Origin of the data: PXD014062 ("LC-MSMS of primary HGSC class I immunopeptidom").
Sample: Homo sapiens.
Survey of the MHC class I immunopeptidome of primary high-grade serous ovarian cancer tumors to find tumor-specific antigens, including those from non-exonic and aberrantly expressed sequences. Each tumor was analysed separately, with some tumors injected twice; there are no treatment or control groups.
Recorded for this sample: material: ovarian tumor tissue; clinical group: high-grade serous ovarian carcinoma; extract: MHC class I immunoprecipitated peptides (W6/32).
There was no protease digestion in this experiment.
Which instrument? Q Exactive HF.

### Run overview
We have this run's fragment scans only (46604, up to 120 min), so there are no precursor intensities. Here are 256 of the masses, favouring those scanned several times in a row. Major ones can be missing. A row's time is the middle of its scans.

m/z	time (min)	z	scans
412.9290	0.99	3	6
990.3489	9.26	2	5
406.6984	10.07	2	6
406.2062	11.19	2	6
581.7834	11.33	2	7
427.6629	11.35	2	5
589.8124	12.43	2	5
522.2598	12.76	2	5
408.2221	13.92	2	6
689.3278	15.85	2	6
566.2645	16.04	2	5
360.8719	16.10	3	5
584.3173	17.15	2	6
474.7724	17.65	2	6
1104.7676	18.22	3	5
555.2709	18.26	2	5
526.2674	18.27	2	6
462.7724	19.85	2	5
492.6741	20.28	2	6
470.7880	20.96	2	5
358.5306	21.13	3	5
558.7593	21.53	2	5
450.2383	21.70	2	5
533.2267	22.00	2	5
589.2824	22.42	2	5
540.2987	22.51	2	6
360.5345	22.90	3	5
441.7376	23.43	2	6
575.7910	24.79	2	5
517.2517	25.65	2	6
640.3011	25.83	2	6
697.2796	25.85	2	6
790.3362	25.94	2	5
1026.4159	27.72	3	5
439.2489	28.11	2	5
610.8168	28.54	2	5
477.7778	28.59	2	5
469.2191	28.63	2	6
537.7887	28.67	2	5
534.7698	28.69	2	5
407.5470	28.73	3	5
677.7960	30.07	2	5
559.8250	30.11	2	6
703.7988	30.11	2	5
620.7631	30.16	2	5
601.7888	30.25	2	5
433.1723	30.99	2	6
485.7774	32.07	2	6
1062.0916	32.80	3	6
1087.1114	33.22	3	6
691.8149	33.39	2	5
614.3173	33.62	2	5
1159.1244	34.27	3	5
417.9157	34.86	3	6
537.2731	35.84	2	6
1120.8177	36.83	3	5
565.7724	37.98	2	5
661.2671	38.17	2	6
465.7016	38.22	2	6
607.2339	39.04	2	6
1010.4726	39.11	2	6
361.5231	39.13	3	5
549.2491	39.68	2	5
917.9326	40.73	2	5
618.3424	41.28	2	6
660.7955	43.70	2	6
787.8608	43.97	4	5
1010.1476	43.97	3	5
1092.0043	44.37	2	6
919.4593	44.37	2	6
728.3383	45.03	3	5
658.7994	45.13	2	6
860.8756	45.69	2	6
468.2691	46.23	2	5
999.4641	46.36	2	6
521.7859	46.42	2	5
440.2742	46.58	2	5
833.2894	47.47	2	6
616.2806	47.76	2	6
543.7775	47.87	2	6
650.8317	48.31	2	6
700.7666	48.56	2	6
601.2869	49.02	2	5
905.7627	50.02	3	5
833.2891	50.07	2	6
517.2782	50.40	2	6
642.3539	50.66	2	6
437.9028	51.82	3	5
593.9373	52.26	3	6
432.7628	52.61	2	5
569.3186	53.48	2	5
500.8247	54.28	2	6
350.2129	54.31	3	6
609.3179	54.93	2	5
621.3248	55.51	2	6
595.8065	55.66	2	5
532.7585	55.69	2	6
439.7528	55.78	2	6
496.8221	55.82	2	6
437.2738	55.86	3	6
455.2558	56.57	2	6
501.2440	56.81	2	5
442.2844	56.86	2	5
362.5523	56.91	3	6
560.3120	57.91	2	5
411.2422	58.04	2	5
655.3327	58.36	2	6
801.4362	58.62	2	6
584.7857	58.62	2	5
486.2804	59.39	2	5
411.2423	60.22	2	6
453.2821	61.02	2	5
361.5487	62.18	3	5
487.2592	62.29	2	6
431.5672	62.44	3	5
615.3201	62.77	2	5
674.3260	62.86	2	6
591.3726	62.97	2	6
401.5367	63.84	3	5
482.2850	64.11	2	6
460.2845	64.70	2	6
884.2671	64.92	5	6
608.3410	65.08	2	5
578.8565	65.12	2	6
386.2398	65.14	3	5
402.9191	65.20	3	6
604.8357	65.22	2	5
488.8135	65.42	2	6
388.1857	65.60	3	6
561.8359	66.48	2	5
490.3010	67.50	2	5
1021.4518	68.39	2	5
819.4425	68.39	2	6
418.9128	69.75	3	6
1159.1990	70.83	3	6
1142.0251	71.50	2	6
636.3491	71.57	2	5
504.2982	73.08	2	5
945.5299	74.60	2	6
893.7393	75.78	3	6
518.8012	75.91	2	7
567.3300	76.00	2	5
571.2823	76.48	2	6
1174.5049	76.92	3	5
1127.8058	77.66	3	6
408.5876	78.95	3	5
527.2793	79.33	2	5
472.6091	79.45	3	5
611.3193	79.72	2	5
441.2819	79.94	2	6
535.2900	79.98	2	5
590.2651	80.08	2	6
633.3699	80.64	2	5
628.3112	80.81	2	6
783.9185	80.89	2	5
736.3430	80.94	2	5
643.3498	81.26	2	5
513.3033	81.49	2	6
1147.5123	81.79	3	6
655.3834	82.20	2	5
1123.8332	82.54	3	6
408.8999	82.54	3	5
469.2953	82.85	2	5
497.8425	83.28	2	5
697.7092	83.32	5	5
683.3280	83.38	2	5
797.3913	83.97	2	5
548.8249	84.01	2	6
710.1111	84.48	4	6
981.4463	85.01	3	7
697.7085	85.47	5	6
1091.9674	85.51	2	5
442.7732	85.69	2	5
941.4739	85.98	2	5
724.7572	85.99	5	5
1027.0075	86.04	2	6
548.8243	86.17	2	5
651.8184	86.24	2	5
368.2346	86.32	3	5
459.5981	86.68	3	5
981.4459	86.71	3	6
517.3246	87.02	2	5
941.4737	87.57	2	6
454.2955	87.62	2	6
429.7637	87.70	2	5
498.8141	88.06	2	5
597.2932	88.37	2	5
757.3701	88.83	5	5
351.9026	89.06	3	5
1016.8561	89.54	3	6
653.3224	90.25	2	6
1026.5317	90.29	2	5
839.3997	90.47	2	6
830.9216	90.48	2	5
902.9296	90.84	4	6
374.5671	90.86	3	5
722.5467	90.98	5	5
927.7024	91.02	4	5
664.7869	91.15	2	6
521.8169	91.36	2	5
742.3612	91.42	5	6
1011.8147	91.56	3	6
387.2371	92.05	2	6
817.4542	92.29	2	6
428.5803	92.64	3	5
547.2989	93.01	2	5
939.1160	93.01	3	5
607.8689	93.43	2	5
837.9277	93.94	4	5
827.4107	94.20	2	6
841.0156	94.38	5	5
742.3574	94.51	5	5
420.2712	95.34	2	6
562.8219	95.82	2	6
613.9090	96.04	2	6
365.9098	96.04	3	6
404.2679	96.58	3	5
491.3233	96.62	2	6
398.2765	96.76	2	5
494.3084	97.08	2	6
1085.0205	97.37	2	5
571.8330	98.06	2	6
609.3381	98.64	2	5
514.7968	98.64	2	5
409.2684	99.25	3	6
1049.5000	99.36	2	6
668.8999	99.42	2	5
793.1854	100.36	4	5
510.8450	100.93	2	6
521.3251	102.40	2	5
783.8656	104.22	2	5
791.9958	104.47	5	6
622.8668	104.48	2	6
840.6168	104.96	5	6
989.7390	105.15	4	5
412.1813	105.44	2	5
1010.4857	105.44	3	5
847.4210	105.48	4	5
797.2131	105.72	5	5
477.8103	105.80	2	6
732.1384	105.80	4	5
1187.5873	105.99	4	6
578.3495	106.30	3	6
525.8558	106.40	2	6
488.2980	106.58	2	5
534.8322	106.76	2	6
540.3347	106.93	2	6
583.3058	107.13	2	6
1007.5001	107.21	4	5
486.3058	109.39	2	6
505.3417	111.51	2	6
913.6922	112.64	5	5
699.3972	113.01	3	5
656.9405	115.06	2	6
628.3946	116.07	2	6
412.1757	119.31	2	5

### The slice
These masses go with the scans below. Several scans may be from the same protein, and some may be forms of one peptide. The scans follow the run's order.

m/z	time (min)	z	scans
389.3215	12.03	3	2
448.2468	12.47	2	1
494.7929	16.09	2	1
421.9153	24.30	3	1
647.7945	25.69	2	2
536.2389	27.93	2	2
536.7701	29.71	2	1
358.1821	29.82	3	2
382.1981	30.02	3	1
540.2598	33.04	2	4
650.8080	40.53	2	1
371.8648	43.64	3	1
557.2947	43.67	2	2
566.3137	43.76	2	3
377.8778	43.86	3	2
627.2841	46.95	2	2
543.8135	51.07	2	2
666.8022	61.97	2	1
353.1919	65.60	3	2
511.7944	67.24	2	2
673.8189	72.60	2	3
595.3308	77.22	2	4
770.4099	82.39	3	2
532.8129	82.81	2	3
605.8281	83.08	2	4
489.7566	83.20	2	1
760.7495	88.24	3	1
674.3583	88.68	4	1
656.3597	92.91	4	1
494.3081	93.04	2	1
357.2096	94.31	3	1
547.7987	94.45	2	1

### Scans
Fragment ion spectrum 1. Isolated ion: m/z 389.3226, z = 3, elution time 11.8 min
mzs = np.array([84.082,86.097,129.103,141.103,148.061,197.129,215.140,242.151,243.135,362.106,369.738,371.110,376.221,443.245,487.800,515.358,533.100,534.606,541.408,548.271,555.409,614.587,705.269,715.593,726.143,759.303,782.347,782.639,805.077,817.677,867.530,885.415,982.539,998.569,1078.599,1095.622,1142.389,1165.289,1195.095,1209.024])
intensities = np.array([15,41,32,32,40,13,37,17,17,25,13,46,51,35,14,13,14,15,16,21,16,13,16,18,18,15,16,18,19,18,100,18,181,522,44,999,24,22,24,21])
Labelled peaks: none made
ID: unidentified

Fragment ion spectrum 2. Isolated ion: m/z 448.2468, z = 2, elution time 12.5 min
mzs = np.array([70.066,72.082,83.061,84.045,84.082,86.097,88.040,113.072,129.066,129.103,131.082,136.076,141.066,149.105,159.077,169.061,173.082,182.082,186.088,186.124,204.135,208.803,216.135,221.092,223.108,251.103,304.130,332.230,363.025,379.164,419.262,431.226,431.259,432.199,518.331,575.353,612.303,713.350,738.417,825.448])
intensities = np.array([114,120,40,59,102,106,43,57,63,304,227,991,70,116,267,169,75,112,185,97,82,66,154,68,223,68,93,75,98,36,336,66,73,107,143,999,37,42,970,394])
Labelled peaks: none made
ID: no confident match
Some peaks fit a peptide that may have been co-isolated: ASYGVSKGK, charge 2, m/z 448.75; its peaks: b2 159.08, y2 204.14, y3 332.23, b4 379.16, y4 419.26, y5 518.33, y6 575.35, y7 738.42, y8 825.45

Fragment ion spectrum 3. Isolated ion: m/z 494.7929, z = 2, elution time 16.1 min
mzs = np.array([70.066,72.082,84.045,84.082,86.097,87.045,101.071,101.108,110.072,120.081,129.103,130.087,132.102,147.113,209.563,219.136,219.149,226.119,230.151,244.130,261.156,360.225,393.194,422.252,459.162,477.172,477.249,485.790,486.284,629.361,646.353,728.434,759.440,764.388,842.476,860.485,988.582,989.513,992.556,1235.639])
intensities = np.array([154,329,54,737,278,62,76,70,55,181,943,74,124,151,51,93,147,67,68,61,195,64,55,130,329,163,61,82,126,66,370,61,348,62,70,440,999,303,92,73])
Labelled peaks:
147.11,y1
261.16,y2
360.23,y3
646.35,y6
759.44,y7
860.49,y8
230.15,b2
629.36,b6
728.43,b7
842.48,b8
129.10,y1-H2O
130.09,y1-NH3
244.13,y2-NH3
101.11,a1
485.79,precursor-H2O 2+
486.28,precursor-NH3 2+
988.58,precursor
72.08,Imm-V
84.05,Imm-Q-NH3
84.08,Imm-K-NH3
86.10,Imm-L/I
101.07,Imm-Q
ID: KTISQAVNK
Match confidence: confident
Close rivals: none
Protein: Nck-associated protein 1 (NCKAP1, Q9Y2A7)

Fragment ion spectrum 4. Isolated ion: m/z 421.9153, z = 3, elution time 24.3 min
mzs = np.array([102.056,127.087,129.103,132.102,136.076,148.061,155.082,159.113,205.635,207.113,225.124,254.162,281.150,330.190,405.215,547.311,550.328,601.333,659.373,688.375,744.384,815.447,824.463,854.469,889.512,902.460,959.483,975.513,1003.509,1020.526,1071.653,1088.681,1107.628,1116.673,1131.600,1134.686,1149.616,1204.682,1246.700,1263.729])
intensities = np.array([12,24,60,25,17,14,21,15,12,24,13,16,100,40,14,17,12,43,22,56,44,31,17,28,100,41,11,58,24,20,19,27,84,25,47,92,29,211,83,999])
Labelled peaks:
148.06,y1
601.33,y5
854.47,y8
1107.63,y10
254.16,b2
205.64,b3 2+
1116.67,b10
547.31,b5-NH3
889.51,b8-NH3
550.33,b10-NH3 2+
1088.68,a10
1263.73,precursor
102.06,Imm-E
ID: RPRPGVSRPLE
Match confidence: probable
Close rivals: none
Protein: CRACD-like protein (CRACDL, Q6NV74)

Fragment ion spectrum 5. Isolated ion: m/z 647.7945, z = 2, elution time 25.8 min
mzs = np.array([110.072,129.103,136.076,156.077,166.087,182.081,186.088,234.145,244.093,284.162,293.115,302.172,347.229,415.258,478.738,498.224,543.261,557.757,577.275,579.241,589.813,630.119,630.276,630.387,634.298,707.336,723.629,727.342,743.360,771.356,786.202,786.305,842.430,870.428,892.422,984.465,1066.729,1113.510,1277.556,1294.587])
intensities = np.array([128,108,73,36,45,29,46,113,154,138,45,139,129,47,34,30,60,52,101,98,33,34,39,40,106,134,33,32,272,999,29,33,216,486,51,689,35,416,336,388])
Labelled peaks:
182.08,y1
577.28,b4
634.30,b5
771.36,b6
870.43,b7
984.47,b8
1113.51,b9
293.12,y2-H2O
743.36,a6
842.43,a7
1294.59,precursor
244.09,NE internal
110.07,Imm-H
136.08,Imm-Y
ID: RQYEGHVNEY
Match confidence: confident
Close rivals: none
Protein: DDB1- and CUL4-associated factor 4 (DCAF4, Q8WV16)

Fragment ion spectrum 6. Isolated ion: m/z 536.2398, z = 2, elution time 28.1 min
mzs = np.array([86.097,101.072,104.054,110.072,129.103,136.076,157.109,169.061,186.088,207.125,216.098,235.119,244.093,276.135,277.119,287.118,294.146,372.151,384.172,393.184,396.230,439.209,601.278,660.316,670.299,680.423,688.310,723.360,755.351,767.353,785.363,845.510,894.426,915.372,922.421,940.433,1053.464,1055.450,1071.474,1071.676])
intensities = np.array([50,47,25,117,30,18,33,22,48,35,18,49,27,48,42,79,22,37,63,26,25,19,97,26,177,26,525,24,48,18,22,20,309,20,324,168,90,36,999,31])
Labelled peaks:
287.12,y2
384.17,y3
915.37,y8
601.28,b5
688.31,b6
785.36,b7
393.18,b7 2+
922.42,b8
670.30,b6-H2O
767.35,b7-H2O
660.32,a6
894.43,a8
1071.47,precursor
104.05,Imm-M
110.07,Imm-H
ID: RPMSESPHM
Match confidence: confident
Close rivals: none
Protein: mRNA decay activator protein ZFP36L1 (ZFP36L1, Q07352)

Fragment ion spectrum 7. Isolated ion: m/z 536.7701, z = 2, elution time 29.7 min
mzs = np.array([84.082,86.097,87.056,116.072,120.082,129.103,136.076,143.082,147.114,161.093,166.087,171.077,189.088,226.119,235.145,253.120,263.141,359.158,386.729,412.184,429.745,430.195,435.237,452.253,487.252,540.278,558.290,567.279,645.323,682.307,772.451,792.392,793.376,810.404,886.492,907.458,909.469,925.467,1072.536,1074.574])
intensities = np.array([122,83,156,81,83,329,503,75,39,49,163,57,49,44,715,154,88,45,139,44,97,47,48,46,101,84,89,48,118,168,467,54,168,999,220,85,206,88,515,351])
Labelled peaks:
166.09,y1
253.12,y2
452.25,y4
567.28,y5
682.31,y6
810.40,y7
909.47,y8
263.14,b2
907.46,b8
792.39,y7-H2O
793.38,y7-NH3
235.15,a2
1072.54,precursor
359.16,KDD internal
430.20,DDKA internal
487.25,KDDK internal
84.08,Imm-K-NH3
120.08,Imm-F
136.08,Imm-Y
ID: YVKDDKASF
Match confidence: confident
Close rivals: none
Protein: E3 ubiquitin-protein ligase MYCBP2 (MYCBP2, O75592)

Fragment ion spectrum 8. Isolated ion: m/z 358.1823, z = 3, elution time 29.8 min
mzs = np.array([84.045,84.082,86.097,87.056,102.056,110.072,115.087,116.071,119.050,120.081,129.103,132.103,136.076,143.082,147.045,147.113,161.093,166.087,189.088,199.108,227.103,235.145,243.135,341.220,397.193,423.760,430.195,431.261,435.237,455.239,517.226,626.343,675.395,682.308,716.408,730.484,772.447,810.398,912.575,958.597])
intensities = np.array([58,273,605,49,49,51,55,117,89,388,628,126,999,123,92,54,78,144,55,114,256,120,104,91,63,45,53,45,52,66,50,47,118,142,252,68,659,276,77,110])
The same neutral mass as scan 7, in a different charge state and at about the same time. Shared peaks include scan 7's y1, y6 and y7.
Labelled peaks:
166.09,y1
682.31,y6
810.40,y7
455.24,y8 2+
397.19,y7-NH3 2+
235.15,a2
430.20,DDKA internal
84.08,Imm-K-NH3
120.08,Imm-F
136.08,Imm-Y
ID: YVKDDKASF
Match confidence: confident
Close rivals: none
Protein: E3 ubiquitin-protein ligase MYCBP2 (MYCBP2, O75592)

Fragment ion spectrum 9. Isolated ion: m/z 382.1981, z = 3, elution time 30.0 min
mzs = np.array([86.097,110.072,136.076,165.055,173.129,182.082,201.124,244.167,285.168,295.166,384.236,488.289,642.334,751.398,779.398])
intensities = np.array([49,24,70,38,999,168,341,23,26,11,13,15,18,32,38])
Labelled peaks:
182.08,y1
285.17,b2
384.24,b3
642.33,b6
779.40,b7
751.40,a7
86.10,Imm-L/I
110.07,Imm-H
136.08,Imm-Y
ID: RQVSNGHIAY
Match confidence: probable
Close rivals: none
Protein: Nck-associated protein 1 (NCKAP1, Q9Y2A7)

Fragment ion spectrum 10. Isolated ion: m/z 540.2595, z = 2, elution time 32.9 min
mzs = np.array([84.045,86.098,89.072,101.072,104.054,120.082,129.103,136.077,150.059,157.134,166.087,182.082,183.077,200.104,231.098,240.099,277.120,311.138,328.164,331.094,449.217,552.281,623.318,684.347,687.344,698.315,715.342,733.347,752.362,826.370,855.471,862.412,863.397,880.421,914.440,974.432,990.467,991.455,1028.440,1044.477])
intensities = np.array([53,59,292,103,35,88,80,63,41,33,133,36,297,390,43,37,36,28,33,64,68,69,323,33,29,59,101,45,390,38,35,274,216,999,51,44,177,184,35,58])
Labelled peaks:
166.09,y1
552.28,y4
623.32,y5
752.36,y6
880.42,y7
200.10,b2
328.16,b3
684.35,b6
914.44,b8
277.12,y2-H2O
862.41,y7-H2O
863.40,y7-NH3
990.47,y8-H2O
991.46,y8-NH3
183.08,b2-NH3
311.14,b3-NH3
231.10,TE internal
84.05,Imm-E-H2O
101.07,Imm-Q
120.08,Imm-F
ID: AQQEARTEF
Match confidence: confident
Close rivals: none
Protein: Leukocyte receptor cluster member 1 (LENG1, Q96BZ8)

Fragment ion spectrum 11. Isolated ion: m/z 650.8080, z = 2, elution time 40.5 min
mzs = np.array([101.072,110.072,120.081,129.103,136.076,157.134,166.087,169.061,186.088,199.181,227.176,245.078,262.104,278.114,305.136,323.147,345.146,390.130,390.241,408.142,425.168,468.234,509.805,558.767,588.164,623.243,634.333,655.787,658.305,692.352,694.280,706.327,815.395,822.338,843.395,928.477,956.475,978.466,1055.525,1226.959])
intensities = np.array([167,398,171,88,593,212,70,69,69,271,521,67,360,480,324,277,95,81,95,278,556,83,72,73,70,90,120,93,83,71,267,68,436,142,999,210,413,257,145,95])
Labelled peaks:
345.15,y2
978.47,y8
186.09,b2
323.15,b3
706.33,b7
843.40,b8
956.48,b9
169.06,b2-NH3
305.14,b3-H2O
815.40,a8
928.48,a9
634.33,PTQGHL internal
101.07,Imm-Q
110.07,Imm-H
136.08,Imm-Y
ID: GQHPTQGHLYY
Match confidence: confident
Close rivals: none
Protein: Transcriptional-regulating factor 1 (TRERF1, Q96PN7)

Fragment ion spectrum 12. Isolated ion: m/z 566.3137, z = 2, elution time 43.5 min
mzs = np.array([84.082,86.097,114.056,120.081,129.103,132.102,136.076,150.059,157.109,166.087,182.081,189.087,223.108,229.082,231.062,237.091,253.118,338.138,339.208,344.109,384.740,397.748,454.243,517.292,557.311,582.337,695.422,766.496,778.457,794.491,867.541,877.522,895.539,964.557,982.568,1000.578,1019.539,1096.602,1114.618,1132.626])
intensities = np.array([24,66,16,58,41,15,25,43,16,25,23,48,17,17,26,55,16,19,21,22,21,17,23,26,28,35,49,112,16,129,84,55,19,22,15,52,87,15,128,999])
Labelled peaks:
150.06,y1
237.09,y2
338.14,y3
454.24,b4
582.34,b5
695.42,b6
794.49,b7
397.75,b7 2+
895.54,b8
982.57,b9
339.21,b6-H2O 2+
877.52,b8-H2O
964.56,b9-H2O
766.50,a7
867.54,a8
557.31,precursor-H2O 2+
84.08,Imm-K-NH3
86.10,Imm-L/I
ID: RPAEKLVTSM
Match confidence: confident
Close rivals: none
Protein: Laminin subunit beta-3 (LAMB3, Q13751)

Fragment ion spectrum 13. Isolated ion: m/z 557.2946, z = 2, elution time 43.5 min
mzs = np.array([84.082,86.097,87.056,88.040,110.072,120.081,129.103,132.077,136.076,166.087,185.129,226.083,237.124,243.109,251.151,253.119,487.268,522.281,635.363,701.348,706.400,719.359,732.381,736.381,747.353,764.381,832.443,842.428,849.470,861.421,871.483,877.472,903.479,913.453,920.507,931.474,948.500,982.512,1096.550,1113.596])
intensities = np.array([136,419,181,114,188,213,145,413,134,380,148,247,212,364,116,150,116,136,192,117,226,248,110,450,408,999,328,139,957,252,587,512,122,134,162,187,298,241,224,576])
Labelled peaks:
166.09,y1
237.12,y2
487.27,y4
871.48,y7
243.11,b2
764.38,b6
877.47,b7
948.50,b8
982.51,y8-NH3
226.08,b2-NH3
747.35,b6-NH3
931.47,b8-NH3
87.06,a1
849.47,a7
920.51,a8
185.13,LA internal
251.15,HL internal
522.28,KQQH internal
84.08,Imm-K-NH3
86.10,Imm-L/I
110.07,Imm-H
120.08,Imm-F
ID: NQKQQHLAF
Match confidence: confident
Close rivals: none
Protein: Pre-rRNA-processing protein TSR1 homolog (TSR1, Q2NL82)

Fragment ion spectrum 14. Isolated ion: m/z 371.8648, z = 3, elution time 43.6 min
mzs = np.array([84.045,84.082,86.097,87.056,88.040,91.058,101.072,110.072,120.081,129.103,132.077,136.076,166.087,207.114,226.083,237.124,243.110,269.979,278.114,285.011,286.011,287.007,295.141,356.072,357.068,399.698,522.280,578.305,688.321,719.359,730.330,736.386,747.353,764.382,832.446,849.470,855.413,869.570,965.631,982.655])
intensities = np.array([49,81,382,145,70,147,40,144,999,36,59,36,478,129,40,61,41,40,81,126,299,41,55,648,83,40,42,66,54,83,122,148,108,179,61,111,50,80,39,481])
The same neutral mass as scan 13, in a different charge state and at about the same time. Recurring here: scan 13's b2, b6, y1 and y2.
Labelled peaks:
166.09,y1
237.12,y2
243.11,b2
764.38,b6
226.08,b2-NH3
747.35,b6-NH3
87.06,a1
736.39,a6
522.28,KQQH internal
84.05,Imm-Q-NH3
84.08,Imm-K-NH3
86.10,Imm-L/I
101.07,Imm-Q
110.07,Imm-H
120.08,Imm-F
ID: NQKQQHLAF
Match confidence: confident
Close rivals: none
Protein: Pre-rRNA-processing protein TSR1 homolog (TSR1, Q2NL82)

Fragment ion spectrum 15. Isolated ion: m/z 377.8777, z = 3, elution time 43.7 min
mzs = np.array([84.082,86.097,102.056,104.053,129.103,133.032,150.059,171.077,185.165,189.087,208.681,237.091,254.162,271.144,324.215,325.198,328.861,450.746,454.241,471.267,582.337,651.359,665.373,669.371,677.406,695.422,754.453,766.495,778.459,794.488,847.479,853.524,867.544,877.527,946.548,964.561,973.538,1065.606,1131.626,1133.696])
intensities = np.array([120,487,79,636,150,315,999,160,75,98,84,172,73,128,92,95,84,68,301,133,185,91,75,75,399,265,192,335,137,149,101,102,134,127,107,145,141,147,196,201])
The same neutral mass as scan 12, at another charge and at about the same time. Shared peaks include scan 12's b4, b5, b6, b7, y1 and y2.
Labelled peaks:
150.06,y1
237.09,y2
254.16,b2
325.20,b3
454.24,b4
582.34,b5
695.42,b6
794.49,b7
677.41,b6-H2O
877.53,b8-H2O
964.56,b9-H2O
766.50,a7
1131.63,precursor
171.08,TS-H2O internal
189.09,TS internal
84.08,Imm-K-NH3
86.10,Imm-L/I
102.06,Imm-E
104.05,Imm-M
ID: RPAEKLVTSM
Match confidence: confident
Close rivals: none
Protein: Laminin subunit beta-3 (LAMB3, Q13751)

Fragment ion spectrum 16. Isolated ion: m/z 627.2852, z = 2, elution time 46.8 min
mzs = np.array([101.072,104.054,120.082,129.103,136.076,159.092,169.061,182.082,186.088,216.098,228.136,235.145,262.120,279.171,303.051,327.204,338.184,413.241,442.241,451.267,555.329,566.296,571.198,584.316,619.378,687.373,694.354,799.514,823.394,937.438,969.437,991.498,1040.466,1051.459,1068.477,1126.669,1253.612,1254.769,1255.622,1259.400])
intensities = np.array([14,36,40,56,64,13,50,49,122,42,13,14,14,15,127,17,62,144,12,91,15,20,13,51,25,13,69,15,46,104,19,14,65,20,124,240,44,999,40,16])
Labelled peaks:
182.08,y1
338.18,y2
451.27,y3
566.30,y4
694.35,y5
823.39,y6
937.44,y7
1068.48,y8
186.09,b2
1051.46,y8-NH3
169.06,b2-NH3
101.07,Imm-Q
104.05,Imm-M
136.08,Imm-Y
ID: GQMNEQDIRY
Match confidence: confident
Close rivals: none
Protein: Dual specificity mitogen-activated protein kinase kinase 5 (MAP2K5, Q13163)

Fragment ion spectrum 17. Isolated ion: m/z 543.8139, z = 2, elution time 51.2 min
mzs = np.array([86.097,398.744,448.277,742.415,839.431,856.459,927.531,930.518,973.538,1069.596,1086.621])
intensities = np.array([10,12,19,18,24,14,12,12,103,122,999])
Labelled peaks:
930.52,y8
742.42,b6
856.46,b7
839.43,b7-NH3
1086.62,precursor
86.10,Imm-L/I
ID: RAMQVRNVL
Match confidence: probable
Close rivals: none
Protein: Intraflagellar transport protein 80 homolog (IFT80, Q9P2H3)

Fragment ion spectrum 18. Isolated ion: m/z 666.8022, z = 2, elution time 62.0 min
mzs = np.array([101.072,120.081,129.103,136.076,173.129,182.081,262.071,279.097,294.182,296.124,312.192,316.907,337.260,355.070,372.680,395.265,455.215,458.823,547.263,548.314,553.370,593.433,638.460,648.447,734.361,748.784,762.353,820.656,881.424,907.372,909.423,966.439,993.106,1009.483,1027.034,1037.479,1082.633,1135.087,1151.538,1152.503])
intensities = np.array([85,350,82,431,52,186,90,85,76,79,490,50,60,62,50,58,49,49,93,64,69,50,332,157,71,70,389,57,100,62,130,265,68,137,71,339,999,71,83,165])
Labelled peaks:
182.08,y1
296.12,y2
547.26,b4
762.35,b7
909.42,b8
455.22,b8 2+
966.44,b9
1037.48,b10
279.10,y2-NH3
734.36,a7
881.42,a8
1009.48,a10
101.07,Imm-Q
120.08,Imm-F
136.08,Imm-Y
ID: RQFDGSAFGANY
Match confidence: confident
Close rivals: none
Protein: CREB-regulated transcription coactivator 3 (CRTC3, Q6UUV7)

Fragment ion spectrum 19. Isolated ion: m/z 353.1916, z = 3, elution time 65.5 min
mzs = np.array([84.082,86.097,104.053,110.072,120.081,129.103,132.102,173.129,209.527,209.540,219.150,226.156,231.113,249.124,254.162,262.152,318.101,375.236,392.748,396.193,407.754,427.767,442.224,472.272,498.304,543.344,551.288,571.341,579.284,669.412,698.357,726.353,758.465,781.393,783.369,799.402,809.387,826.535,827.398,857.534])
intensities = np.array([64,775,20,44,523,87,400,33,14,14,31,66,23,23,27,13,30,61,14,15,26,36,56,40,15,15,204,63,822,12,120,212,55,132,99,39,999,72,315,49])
Labelled peaks:
132.10,y1
254.16,b2
442.22,b4
579.28,b5
726.35,b6
827.40,b7
809.39,b7-H2O
551.29,a5
698.36,a6
799.40,a7
231.11,FT-H2O internal
249.12,FT internal
86.10,Imm-L/I
104.05,Imm-M
110.07,Imm-H
120.08,Imm-F
ID: RPMGHFTVL
Match confidence: confident
Close rivals: none
Protein: Paraneoplastic antigen-like protein 6A (PNMA6A, P0CW24)

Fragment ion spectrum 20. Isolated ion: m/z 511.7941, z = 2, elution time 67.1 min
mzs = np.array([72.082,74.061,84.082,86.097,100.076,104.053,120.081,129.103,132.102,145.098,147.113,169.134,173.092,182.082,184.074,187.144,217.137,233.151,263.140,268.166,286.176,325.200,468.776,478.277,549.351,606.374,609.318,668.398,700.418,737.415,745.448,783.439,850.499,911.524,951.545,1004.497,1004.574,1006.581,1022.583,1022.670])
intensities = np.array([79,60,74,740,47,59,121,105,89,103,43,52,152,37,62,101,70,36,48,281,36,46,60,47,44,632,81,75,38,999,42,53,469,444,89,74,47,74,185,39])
Labelled peaks:
147.11,y1
549.35,y4
606.37,y5
737.42,y6
850.50,y7
951.55,y8
173.09,b2
286.18,b3
129.10,y1-H2O
268.17,b3-H2O
145.10,a2
1022.58,precursor
72.08,Imm-V
74.06,Imm-T
84.08,Imm-K-NH3
86.10,Imm-L/I
104.05,Imm-M
120.08,Imm-F
ID: ATIMGVRFK
Match confidence: confident
Close rivals: none
Protein: Transmembrane protein 14A (TMEM14A, Q9Y6G1)

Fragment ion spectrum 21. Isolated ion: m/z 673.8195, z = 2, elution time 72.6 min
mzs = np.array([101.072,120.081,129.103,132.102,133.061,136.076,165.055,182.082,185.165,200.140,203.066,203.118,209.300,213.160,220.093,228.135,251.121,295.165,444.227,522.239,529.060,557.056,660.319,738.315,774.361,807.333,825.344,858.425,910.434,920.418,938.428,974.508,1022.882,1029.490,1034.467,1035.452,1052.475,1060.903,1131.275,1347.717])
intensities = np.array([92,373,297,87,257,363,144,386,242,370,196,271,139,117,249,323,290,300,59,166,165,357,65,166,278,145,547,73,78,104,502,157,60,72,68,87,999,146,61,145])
Labelled peaks:
182.08,y1
295.17,y2
522.24,b4
738.32,b6
825.34,b7
938.43,b8
1052.48,b9
807.33,b7-H2O
920.42,b8-H2O
1034.47,b9-H2O
1035.45,b9-NH3
251.12,a2
910.43,a8
200.14,IN-CO internal
203.07,DS internal
228.14,IN internal
120.08,Imm-F
136.08,Imm-Y
ID: FMKDTDSINLY
Match confidence: confident
Close rivals: none
Protein: Exportin-1 (XPO1, O14980)

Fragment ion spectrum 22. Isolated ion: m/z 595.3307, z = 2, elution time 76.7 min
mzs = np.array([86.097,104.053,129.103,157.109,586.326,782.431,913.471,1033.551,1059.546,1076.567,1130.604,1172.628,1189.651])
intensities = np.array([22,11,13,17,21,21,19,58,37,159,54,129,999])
Labelled peaks:
1033.55,y8
782.43,b6-NH3
913.47,b7-NH3
586.33,precursor-H2O 2+
1189.65,precursor
86.10,Imm-L/I
104.05,Imm-M
ID: RPFERIMQL
Match confidence: possible
Close rivals: none
Protein: Brefeldin A-inhibited guanine nucleotide-exchange protein 3 (ARFGEF3, Q5TH69), if the peptide is right

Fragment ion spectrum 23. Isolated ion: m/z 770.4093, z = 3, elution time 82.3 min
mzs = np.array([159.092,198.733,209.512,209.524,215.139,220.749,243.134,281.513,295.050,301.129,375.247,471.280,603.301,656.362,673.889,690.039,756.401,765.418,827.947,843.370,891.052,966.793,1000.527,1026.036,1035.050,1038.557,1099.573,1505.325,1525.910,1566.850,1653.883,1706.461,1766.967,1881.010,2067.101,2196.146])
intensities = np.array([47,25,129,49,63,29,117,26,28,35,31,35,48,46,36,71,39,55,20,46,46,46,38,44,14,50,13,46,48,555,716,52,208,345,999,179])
Labelled peaks:
603.30,y4
1566.85,y13
1653.88,y14
1766.97,y15
1881.01,y16
2067.10,y17
2196.15,y18
243.13,b2
215.14,a2
301.13,WN internal
159.09,Imm-W
ID: IEWNLSPVGRVTPKEWRNQ
Match confidence: probable
Close rivals: none
Protein: Cytochrome c oxidase subunit 7B, mitochondrial (COX7B, P24311)

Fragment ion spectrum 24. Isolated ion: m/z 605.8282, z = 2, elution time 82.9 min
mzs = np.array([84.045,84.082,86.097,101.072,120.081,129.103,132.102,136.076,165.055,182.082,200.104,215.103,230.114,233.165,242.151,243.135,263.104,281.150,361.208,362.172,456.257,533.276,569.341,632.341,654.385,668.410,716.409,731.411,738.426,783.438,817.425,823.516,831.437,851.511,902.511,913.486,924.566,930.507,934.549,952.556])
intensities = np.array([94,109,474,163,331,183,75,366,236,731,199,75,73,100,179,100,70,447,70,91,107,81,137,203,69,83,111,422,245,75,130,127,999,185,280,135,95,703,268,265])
Labelled peaks:
182.08,y1
281.15,y2
200.10,b2
456.26,b4
569.34,b5
716.41,b6
831.44,b7
930.51,b8
913.49,b8-NH3
902.51,a8
215.10,DV internal
242.15,QI internal
263.10,FD internal
362.17,FDV internal
84.05,Imm-Q-NH3
84.08,Imm-K-NH3
86.10,Imm-L/I
101.07,Imm-Q
120.08,Imm-F
136.08,Imm-Y
ID: AQKQIFDVVY
Match confidence: confident
Close rivals: none
Protein: Protein ECT2 (ECT2, Q9H8V3)
Likely also present: LPRSIGNLTQL, charge 2, m/z 606.36; its peaks: y1 132.10, y3 361.21, b7 738.43, b8 851.51, b9 952.56

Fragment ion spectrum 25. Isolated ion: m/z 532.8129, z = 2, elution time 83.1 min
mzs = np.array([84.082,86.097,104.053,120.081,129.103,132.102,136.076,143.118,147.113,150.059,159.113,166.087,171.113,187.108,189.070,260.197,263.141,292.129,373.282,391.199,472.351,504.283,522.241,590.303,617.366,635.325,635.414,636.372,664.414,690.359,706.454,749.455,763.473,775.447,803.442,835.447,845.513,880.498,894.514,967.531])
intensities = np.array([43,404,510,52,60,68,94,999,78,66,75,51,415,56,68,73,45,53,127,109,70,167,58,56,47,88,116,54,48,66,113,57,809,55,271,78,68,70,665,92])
Labelled peaks:
147.11,y1
260.20,y2
373.28,y3
472.35,y4
635.41,y5
706.45,y6
763.47,y7
894.51,y8
171.11,b2
129.10,y1-H2O
143.12,a2
189.07,MG internal
263.14,YV internal
292.13,GAY internal
391.20,GAYV internal
84.08,Imm-K-NH3
86.10,Imm-L/I
104.05,Imm-M
136.08,Imm-Y
ID: AVMGAYVLLK
Match confidence: confident
Close rivals: none
Protein: Signal peptidase complex catalytic subunit SEC11C (SEC11C, Q9BY50)

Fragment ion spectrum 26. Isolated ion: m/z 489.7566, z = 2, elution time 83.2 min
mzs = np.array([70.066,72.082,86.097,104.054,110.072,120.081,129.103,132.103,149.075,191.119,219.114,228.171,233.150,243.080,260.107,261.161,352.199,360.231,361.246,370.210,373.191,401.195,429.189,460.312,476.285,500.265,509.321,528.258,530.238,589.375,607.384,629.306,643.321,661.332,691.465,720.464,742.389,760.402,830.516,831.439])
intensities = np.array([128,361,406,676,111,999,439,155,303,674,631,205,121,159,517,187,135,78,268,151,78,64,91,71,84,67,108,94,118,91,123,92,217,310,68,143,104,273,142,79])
Labelled peaks:
132.10,y1
233.15,y2
370.21,y3
661.33,y6
760.40,y7
831.44,y8
219.11,b2
352.20,y3-H2O
643.32,y6-H2O
742.39,y7-H2O
191.12,a2
429.19,GSFH internal
72.08,Imm-V
86.10,Imm-L/I
110.07,Imm-H
120.08,Imm-F
ID: FAVGSFHTL
Match confidence: confident
Close rivals: none
Protein: Intraflagellar transport protein 80 homolog (IFT80, Q9P2H3)
Likely also present: MQIFVKTL, charge 2, m/z 490.29; its peaks: b2 260.11, y3 361.25, b3 373.19, y4 460.31, y5 607.38, y6 720.46

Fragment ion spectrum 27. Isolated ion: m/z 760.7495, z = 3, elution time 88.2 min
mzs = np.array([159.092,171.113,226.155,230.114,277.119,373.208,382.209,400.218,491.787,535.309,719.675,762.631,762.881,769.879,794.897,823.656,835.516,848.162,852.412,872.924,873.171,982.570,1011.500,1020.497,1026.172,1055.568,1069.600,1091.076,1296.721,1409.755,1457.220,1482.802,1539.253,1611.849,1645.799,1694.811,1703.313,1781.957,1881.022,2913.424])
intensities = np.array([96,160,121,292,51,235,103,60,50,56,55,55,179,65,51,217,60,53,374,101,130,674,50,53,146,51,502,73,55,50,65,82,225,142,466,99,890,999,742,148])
Labelled peaks:
373.21,y3
982.57,y9
491.79,y9 2+
1069.60,y10
535.31,y10 2+
1296.72,y12
1482.80,y13
1611.85,y14
1781.96,y16
1881.02,y17
1055.57,y19 2+
1091.08,y20 2+
171.11,b2
400.22,b4
382.21,b4-H2O
226.16,PK internal
230.11,TQ internal
159.09,Imm-W
ID: VATQVGIEWNLSPVGRVTPKE
Match confidence: confident
Close rivals: none
Protein: Cytochrome c oxidase subunit 7B, mitochondrial (COX7B, P24311)

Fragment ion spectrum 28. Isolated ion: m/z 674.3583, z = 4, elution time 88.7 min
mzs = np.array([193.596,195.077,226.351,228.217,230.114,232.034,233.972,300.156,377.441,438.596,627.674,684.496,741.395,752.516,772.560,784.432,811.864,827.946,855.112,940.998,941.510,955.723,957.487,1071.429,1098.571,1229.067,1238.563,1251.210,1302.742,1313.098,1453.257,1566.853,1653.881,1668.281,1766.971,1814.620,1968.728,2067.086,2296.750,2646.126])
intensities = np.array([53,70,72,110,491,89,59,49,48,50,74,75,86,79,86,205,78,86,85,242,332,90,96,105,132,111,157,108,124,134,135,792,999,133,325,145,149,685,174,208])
Against scan 23, the neutral mass is about 385.20 Da heavier. The peaks in common include scan 23's y13, y14, y15 and y17.
Labelled peaks:
957.49,y7
1566.85,y13
1653.88,y14
1766.97,y15
941.00,y16 2+
627.67,y16 3+
2067.09,y17
1098.57,y18 2+
230.11,b2
300.16,GIE internal
ID: TQVGIEWNLSPVGRVTPKEWRNQ
Match confidence: probable
Close rivals: none
Protein: Cytochrome c oxidase subunit 7B, mitochondrial (COX7B, P24311)

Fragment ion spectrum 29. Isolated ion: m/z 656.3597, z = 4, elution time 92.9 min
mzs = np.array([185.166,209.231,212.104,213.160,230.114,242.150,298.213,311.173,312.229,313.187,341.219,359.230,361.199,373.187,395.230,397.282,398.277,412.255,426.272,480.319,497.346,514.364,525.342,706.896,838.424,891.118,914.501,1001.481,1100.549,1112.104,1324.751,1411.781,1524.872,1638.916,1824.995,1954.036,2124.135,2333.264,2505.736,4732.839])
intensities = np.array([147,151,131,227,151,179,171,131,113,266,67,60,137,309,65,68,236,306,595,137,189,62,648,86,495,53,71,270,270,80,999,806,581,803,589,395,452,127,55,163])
Compared with scan 27, the neutral mass is about 342.18 Da heavier. Shifted by that mass: scan 27's y9 to 1324.75 (y11 here), y10 to 1411.78 (y12 here), y12 to 1638.92 (y14 here), y13 to 1825.00 (y15 here), y14 to 1954.04 (y16 here).
Labelled peaks:
361.20,y2
1324.75,y11
1411.78,y12
1524.87,y13
1638.92,y14
1825.00,y15
1954.04,y16
2124.14,y18
1112.10,y19 2+
2333.26,y20-H2O
212.10,TQ-H2O internal
230.11,TQ internal
426.27,VTPK internal
ID: VATQVGIEWNLSPVGRVTPKEWR
Match confidence: probable
Close rivals: none
Protein: Cytochrome c oxidase subunit 7B, mitochondrial (COX7B, P24311)

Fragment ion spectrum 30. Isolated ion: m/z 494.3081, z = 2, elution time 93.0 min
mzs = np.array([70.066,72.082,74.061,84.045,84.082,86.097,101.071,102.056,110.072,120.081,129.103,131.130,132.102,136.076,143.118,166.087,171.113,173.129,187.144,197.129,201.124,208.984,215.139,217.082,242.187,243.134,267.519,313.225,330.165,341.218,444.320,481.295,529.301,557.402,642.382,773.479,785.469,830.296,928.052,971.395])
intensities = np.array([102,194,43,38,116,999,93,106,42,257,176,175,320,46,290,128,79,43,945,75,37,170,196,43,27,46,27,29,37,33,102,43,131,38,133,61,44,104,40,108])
Labelled peaks: none made
ID: no reliable match

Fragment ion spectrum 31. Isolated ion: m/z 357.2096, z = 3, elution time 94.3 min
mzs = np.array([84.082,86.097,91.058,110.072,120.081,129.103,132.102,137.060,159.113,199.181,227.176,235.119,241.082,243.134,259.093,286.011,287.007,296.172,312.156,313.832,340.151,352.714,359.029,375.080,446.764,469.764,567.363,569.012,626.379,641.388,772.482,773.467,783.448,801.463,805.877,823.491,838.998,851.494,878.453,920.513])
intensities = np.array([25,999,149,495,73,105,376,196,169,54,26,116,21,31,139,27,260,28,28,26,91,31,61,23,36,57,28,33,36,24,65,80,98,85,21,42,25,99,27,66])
Labelled peaks:
132.10,y1
235.12,b2
296.17,b5 2+
352.71,b6 2+
851.49,b7
469.76,b8 2+
920.51,b8-H2O
823.49,a7
567.36,PSLRL internal
86.10,Imm-L/I
110.07,Imm-H
120.08,Imm-F
ID: HPSLRLFSL
Match confidence: confident
Close rivals: none
Protein: CREB-regulated transcription coactivator 3 (CRTC3, Q6UUV7)

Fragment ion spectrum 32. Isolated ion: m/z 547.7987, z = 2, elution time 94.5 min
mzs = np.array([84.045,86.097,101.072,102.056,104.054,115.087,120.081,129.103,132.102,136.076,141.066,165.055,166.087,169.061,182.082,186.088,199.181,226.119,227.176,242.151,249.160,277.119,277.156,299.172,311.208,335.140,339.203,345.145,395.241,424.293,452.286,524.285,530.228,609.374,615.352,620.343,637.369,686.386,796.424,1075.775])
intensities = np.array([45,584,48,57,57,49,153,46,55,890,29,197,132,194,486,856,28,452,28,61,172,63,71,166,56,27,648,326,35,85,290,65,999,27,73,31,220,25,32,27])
Labelled peaks:
182.08,y1
345.15,y2
796.42,y6
186.09,b2
299.17,b3
524.29,b5
637.37,b6
169.06,b2-NH3
620.34,b6-NH3
609.37,a6
199.18,IL-CO internal
226.12,PQ internal
227.18,IL internal
242.15,QI internal
249.16,LY-CO internal
277.16,LY internal
339.20,QIP internal
452.29,IPQI internal
615.35,PQILY internal
84.05,Imm-Q-NH3
86.10,Imm-L/I
101.07,Imm-Q
136.08,Imm-Y
ID: GQIPQILYY
Match confidence: confident
Close rivals: none
Protein: E3 ubiquitin-protein ligase MYCBP2 (MYCBP2, O75592)

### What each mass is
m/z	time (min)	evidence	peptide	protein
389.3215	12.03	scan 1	unassigned	-
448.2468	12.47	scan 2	unassigned	-
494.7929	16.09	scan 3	KTISQAVNK	NCKAP1
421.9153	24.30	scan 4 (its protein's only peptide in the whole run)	RPRPGVSRPLE	CRACDL (rests on one peptide)
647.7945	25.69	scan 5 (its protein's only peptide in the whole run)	RQYEGHVNEY	DCAF4 (rests on one peptide)
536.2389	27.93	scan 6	RPMSESPHM	ZFP36L1
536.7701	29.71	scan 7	YVKDDKASF	MYCBP2
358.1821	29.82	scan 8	YVKDDKASF	MYCBP2
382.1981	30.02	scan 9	RQVSNGHIAY	NCKAP1
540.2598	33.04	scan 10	AQQEARTEF	LENG1
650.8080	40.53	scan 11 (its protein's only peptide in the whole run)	GQHPTQGHLYY	TRERF1 (rests on one peptide)
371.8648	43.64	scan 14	NQKQQHLAF	TSR1
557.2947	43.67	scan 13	NQKQQHLAF	TSR1
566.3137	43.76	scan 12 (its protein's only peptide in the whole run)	RPAEKLVTSM	LAMB3 (rests on one peptide)
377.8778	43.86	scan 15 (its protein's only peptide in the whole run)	RPAEKLVTSM	LAMB3 (rests on one peptide)
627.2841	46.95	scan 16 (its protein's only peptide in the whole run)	GQMNEQDIRY	MAP2K5 (rests on one peptide)
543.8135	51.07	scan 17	RAMQVRNVL	IFT80
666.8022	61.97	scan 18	RQFDGSAFGANY	CRTC3
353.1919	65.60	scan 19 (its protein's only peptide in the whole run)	RPMGHFTVL	PNMA6A (rests on one peptide)
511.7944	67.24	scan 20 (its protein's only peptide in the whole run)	ATIMGVRFK	TMEM14A (rests on one peptide)
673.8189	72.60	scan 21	FMKDTDSINLY	XPO1
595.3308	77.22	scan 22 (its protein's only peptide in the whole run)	RPFERIMQL (uncertain)	ARFGEF3, if the peptide is right (rests on one peptide)
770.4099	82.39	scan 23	IEWNLSPVGRVTPKEWRNQ	COX7B
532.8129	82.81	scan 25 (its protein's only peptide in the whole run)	AVMGAYVLLK	SEC11C (rests on one peptide)
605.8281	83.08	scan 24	AQKQIFDVVY	ECT2
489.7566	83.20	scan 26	FAVGSFHTL	IFT80
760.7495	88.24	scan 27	VATQVGIEWNLSPVGRVTPKE	COX7B
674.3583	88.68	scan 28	TQVGIEWNLSPVGRVTPKEWRNQ	COX7B
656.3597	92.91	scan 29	VATQVGIEWNLSPVGRVTPKEWR	COX7B
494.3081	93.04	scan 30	unassigned	-
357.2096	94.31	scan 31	HPSLRLFSL	CRTC3
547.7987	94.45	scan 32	GQIPQILYY	MYCBP2

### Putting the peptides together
- Scans 3 and 9: 2 peptides of Nck-associated protein 1 (NCKAP1, Q9Y2A7). These scans cover residues 635-643 and 798-807 of its 1128 residues.
- Scans 7, 8 and 32: 2 peptides of E3 ubiquitin-protein ligase MYCBP2 (MYCBP2, O75592). These scans cover residues 1875-1883 and 2127-2135 of its 4678 residues.
- Scans 17 and 26: 2 peptides of Intraflagellar transport protein 80 homolog (IFT80, Q9P2H3). These scans cover residues 244-252 and 316-324 of its 777 residues.
- Scans 18 and 31: 2 peptides of CREB-regulated transcription coactivator 3 (CRTC3, Q6UUV7). These scans cover residues 116-127 and 361-369 of its 619 residues.
- Scans 23, 27, 28 and 29: 4 peptides of Cytochrome c oxidase subunit 7B, mitochondrial (COX7B, P24311). These scans cover residues 56-80 of its 80 residues.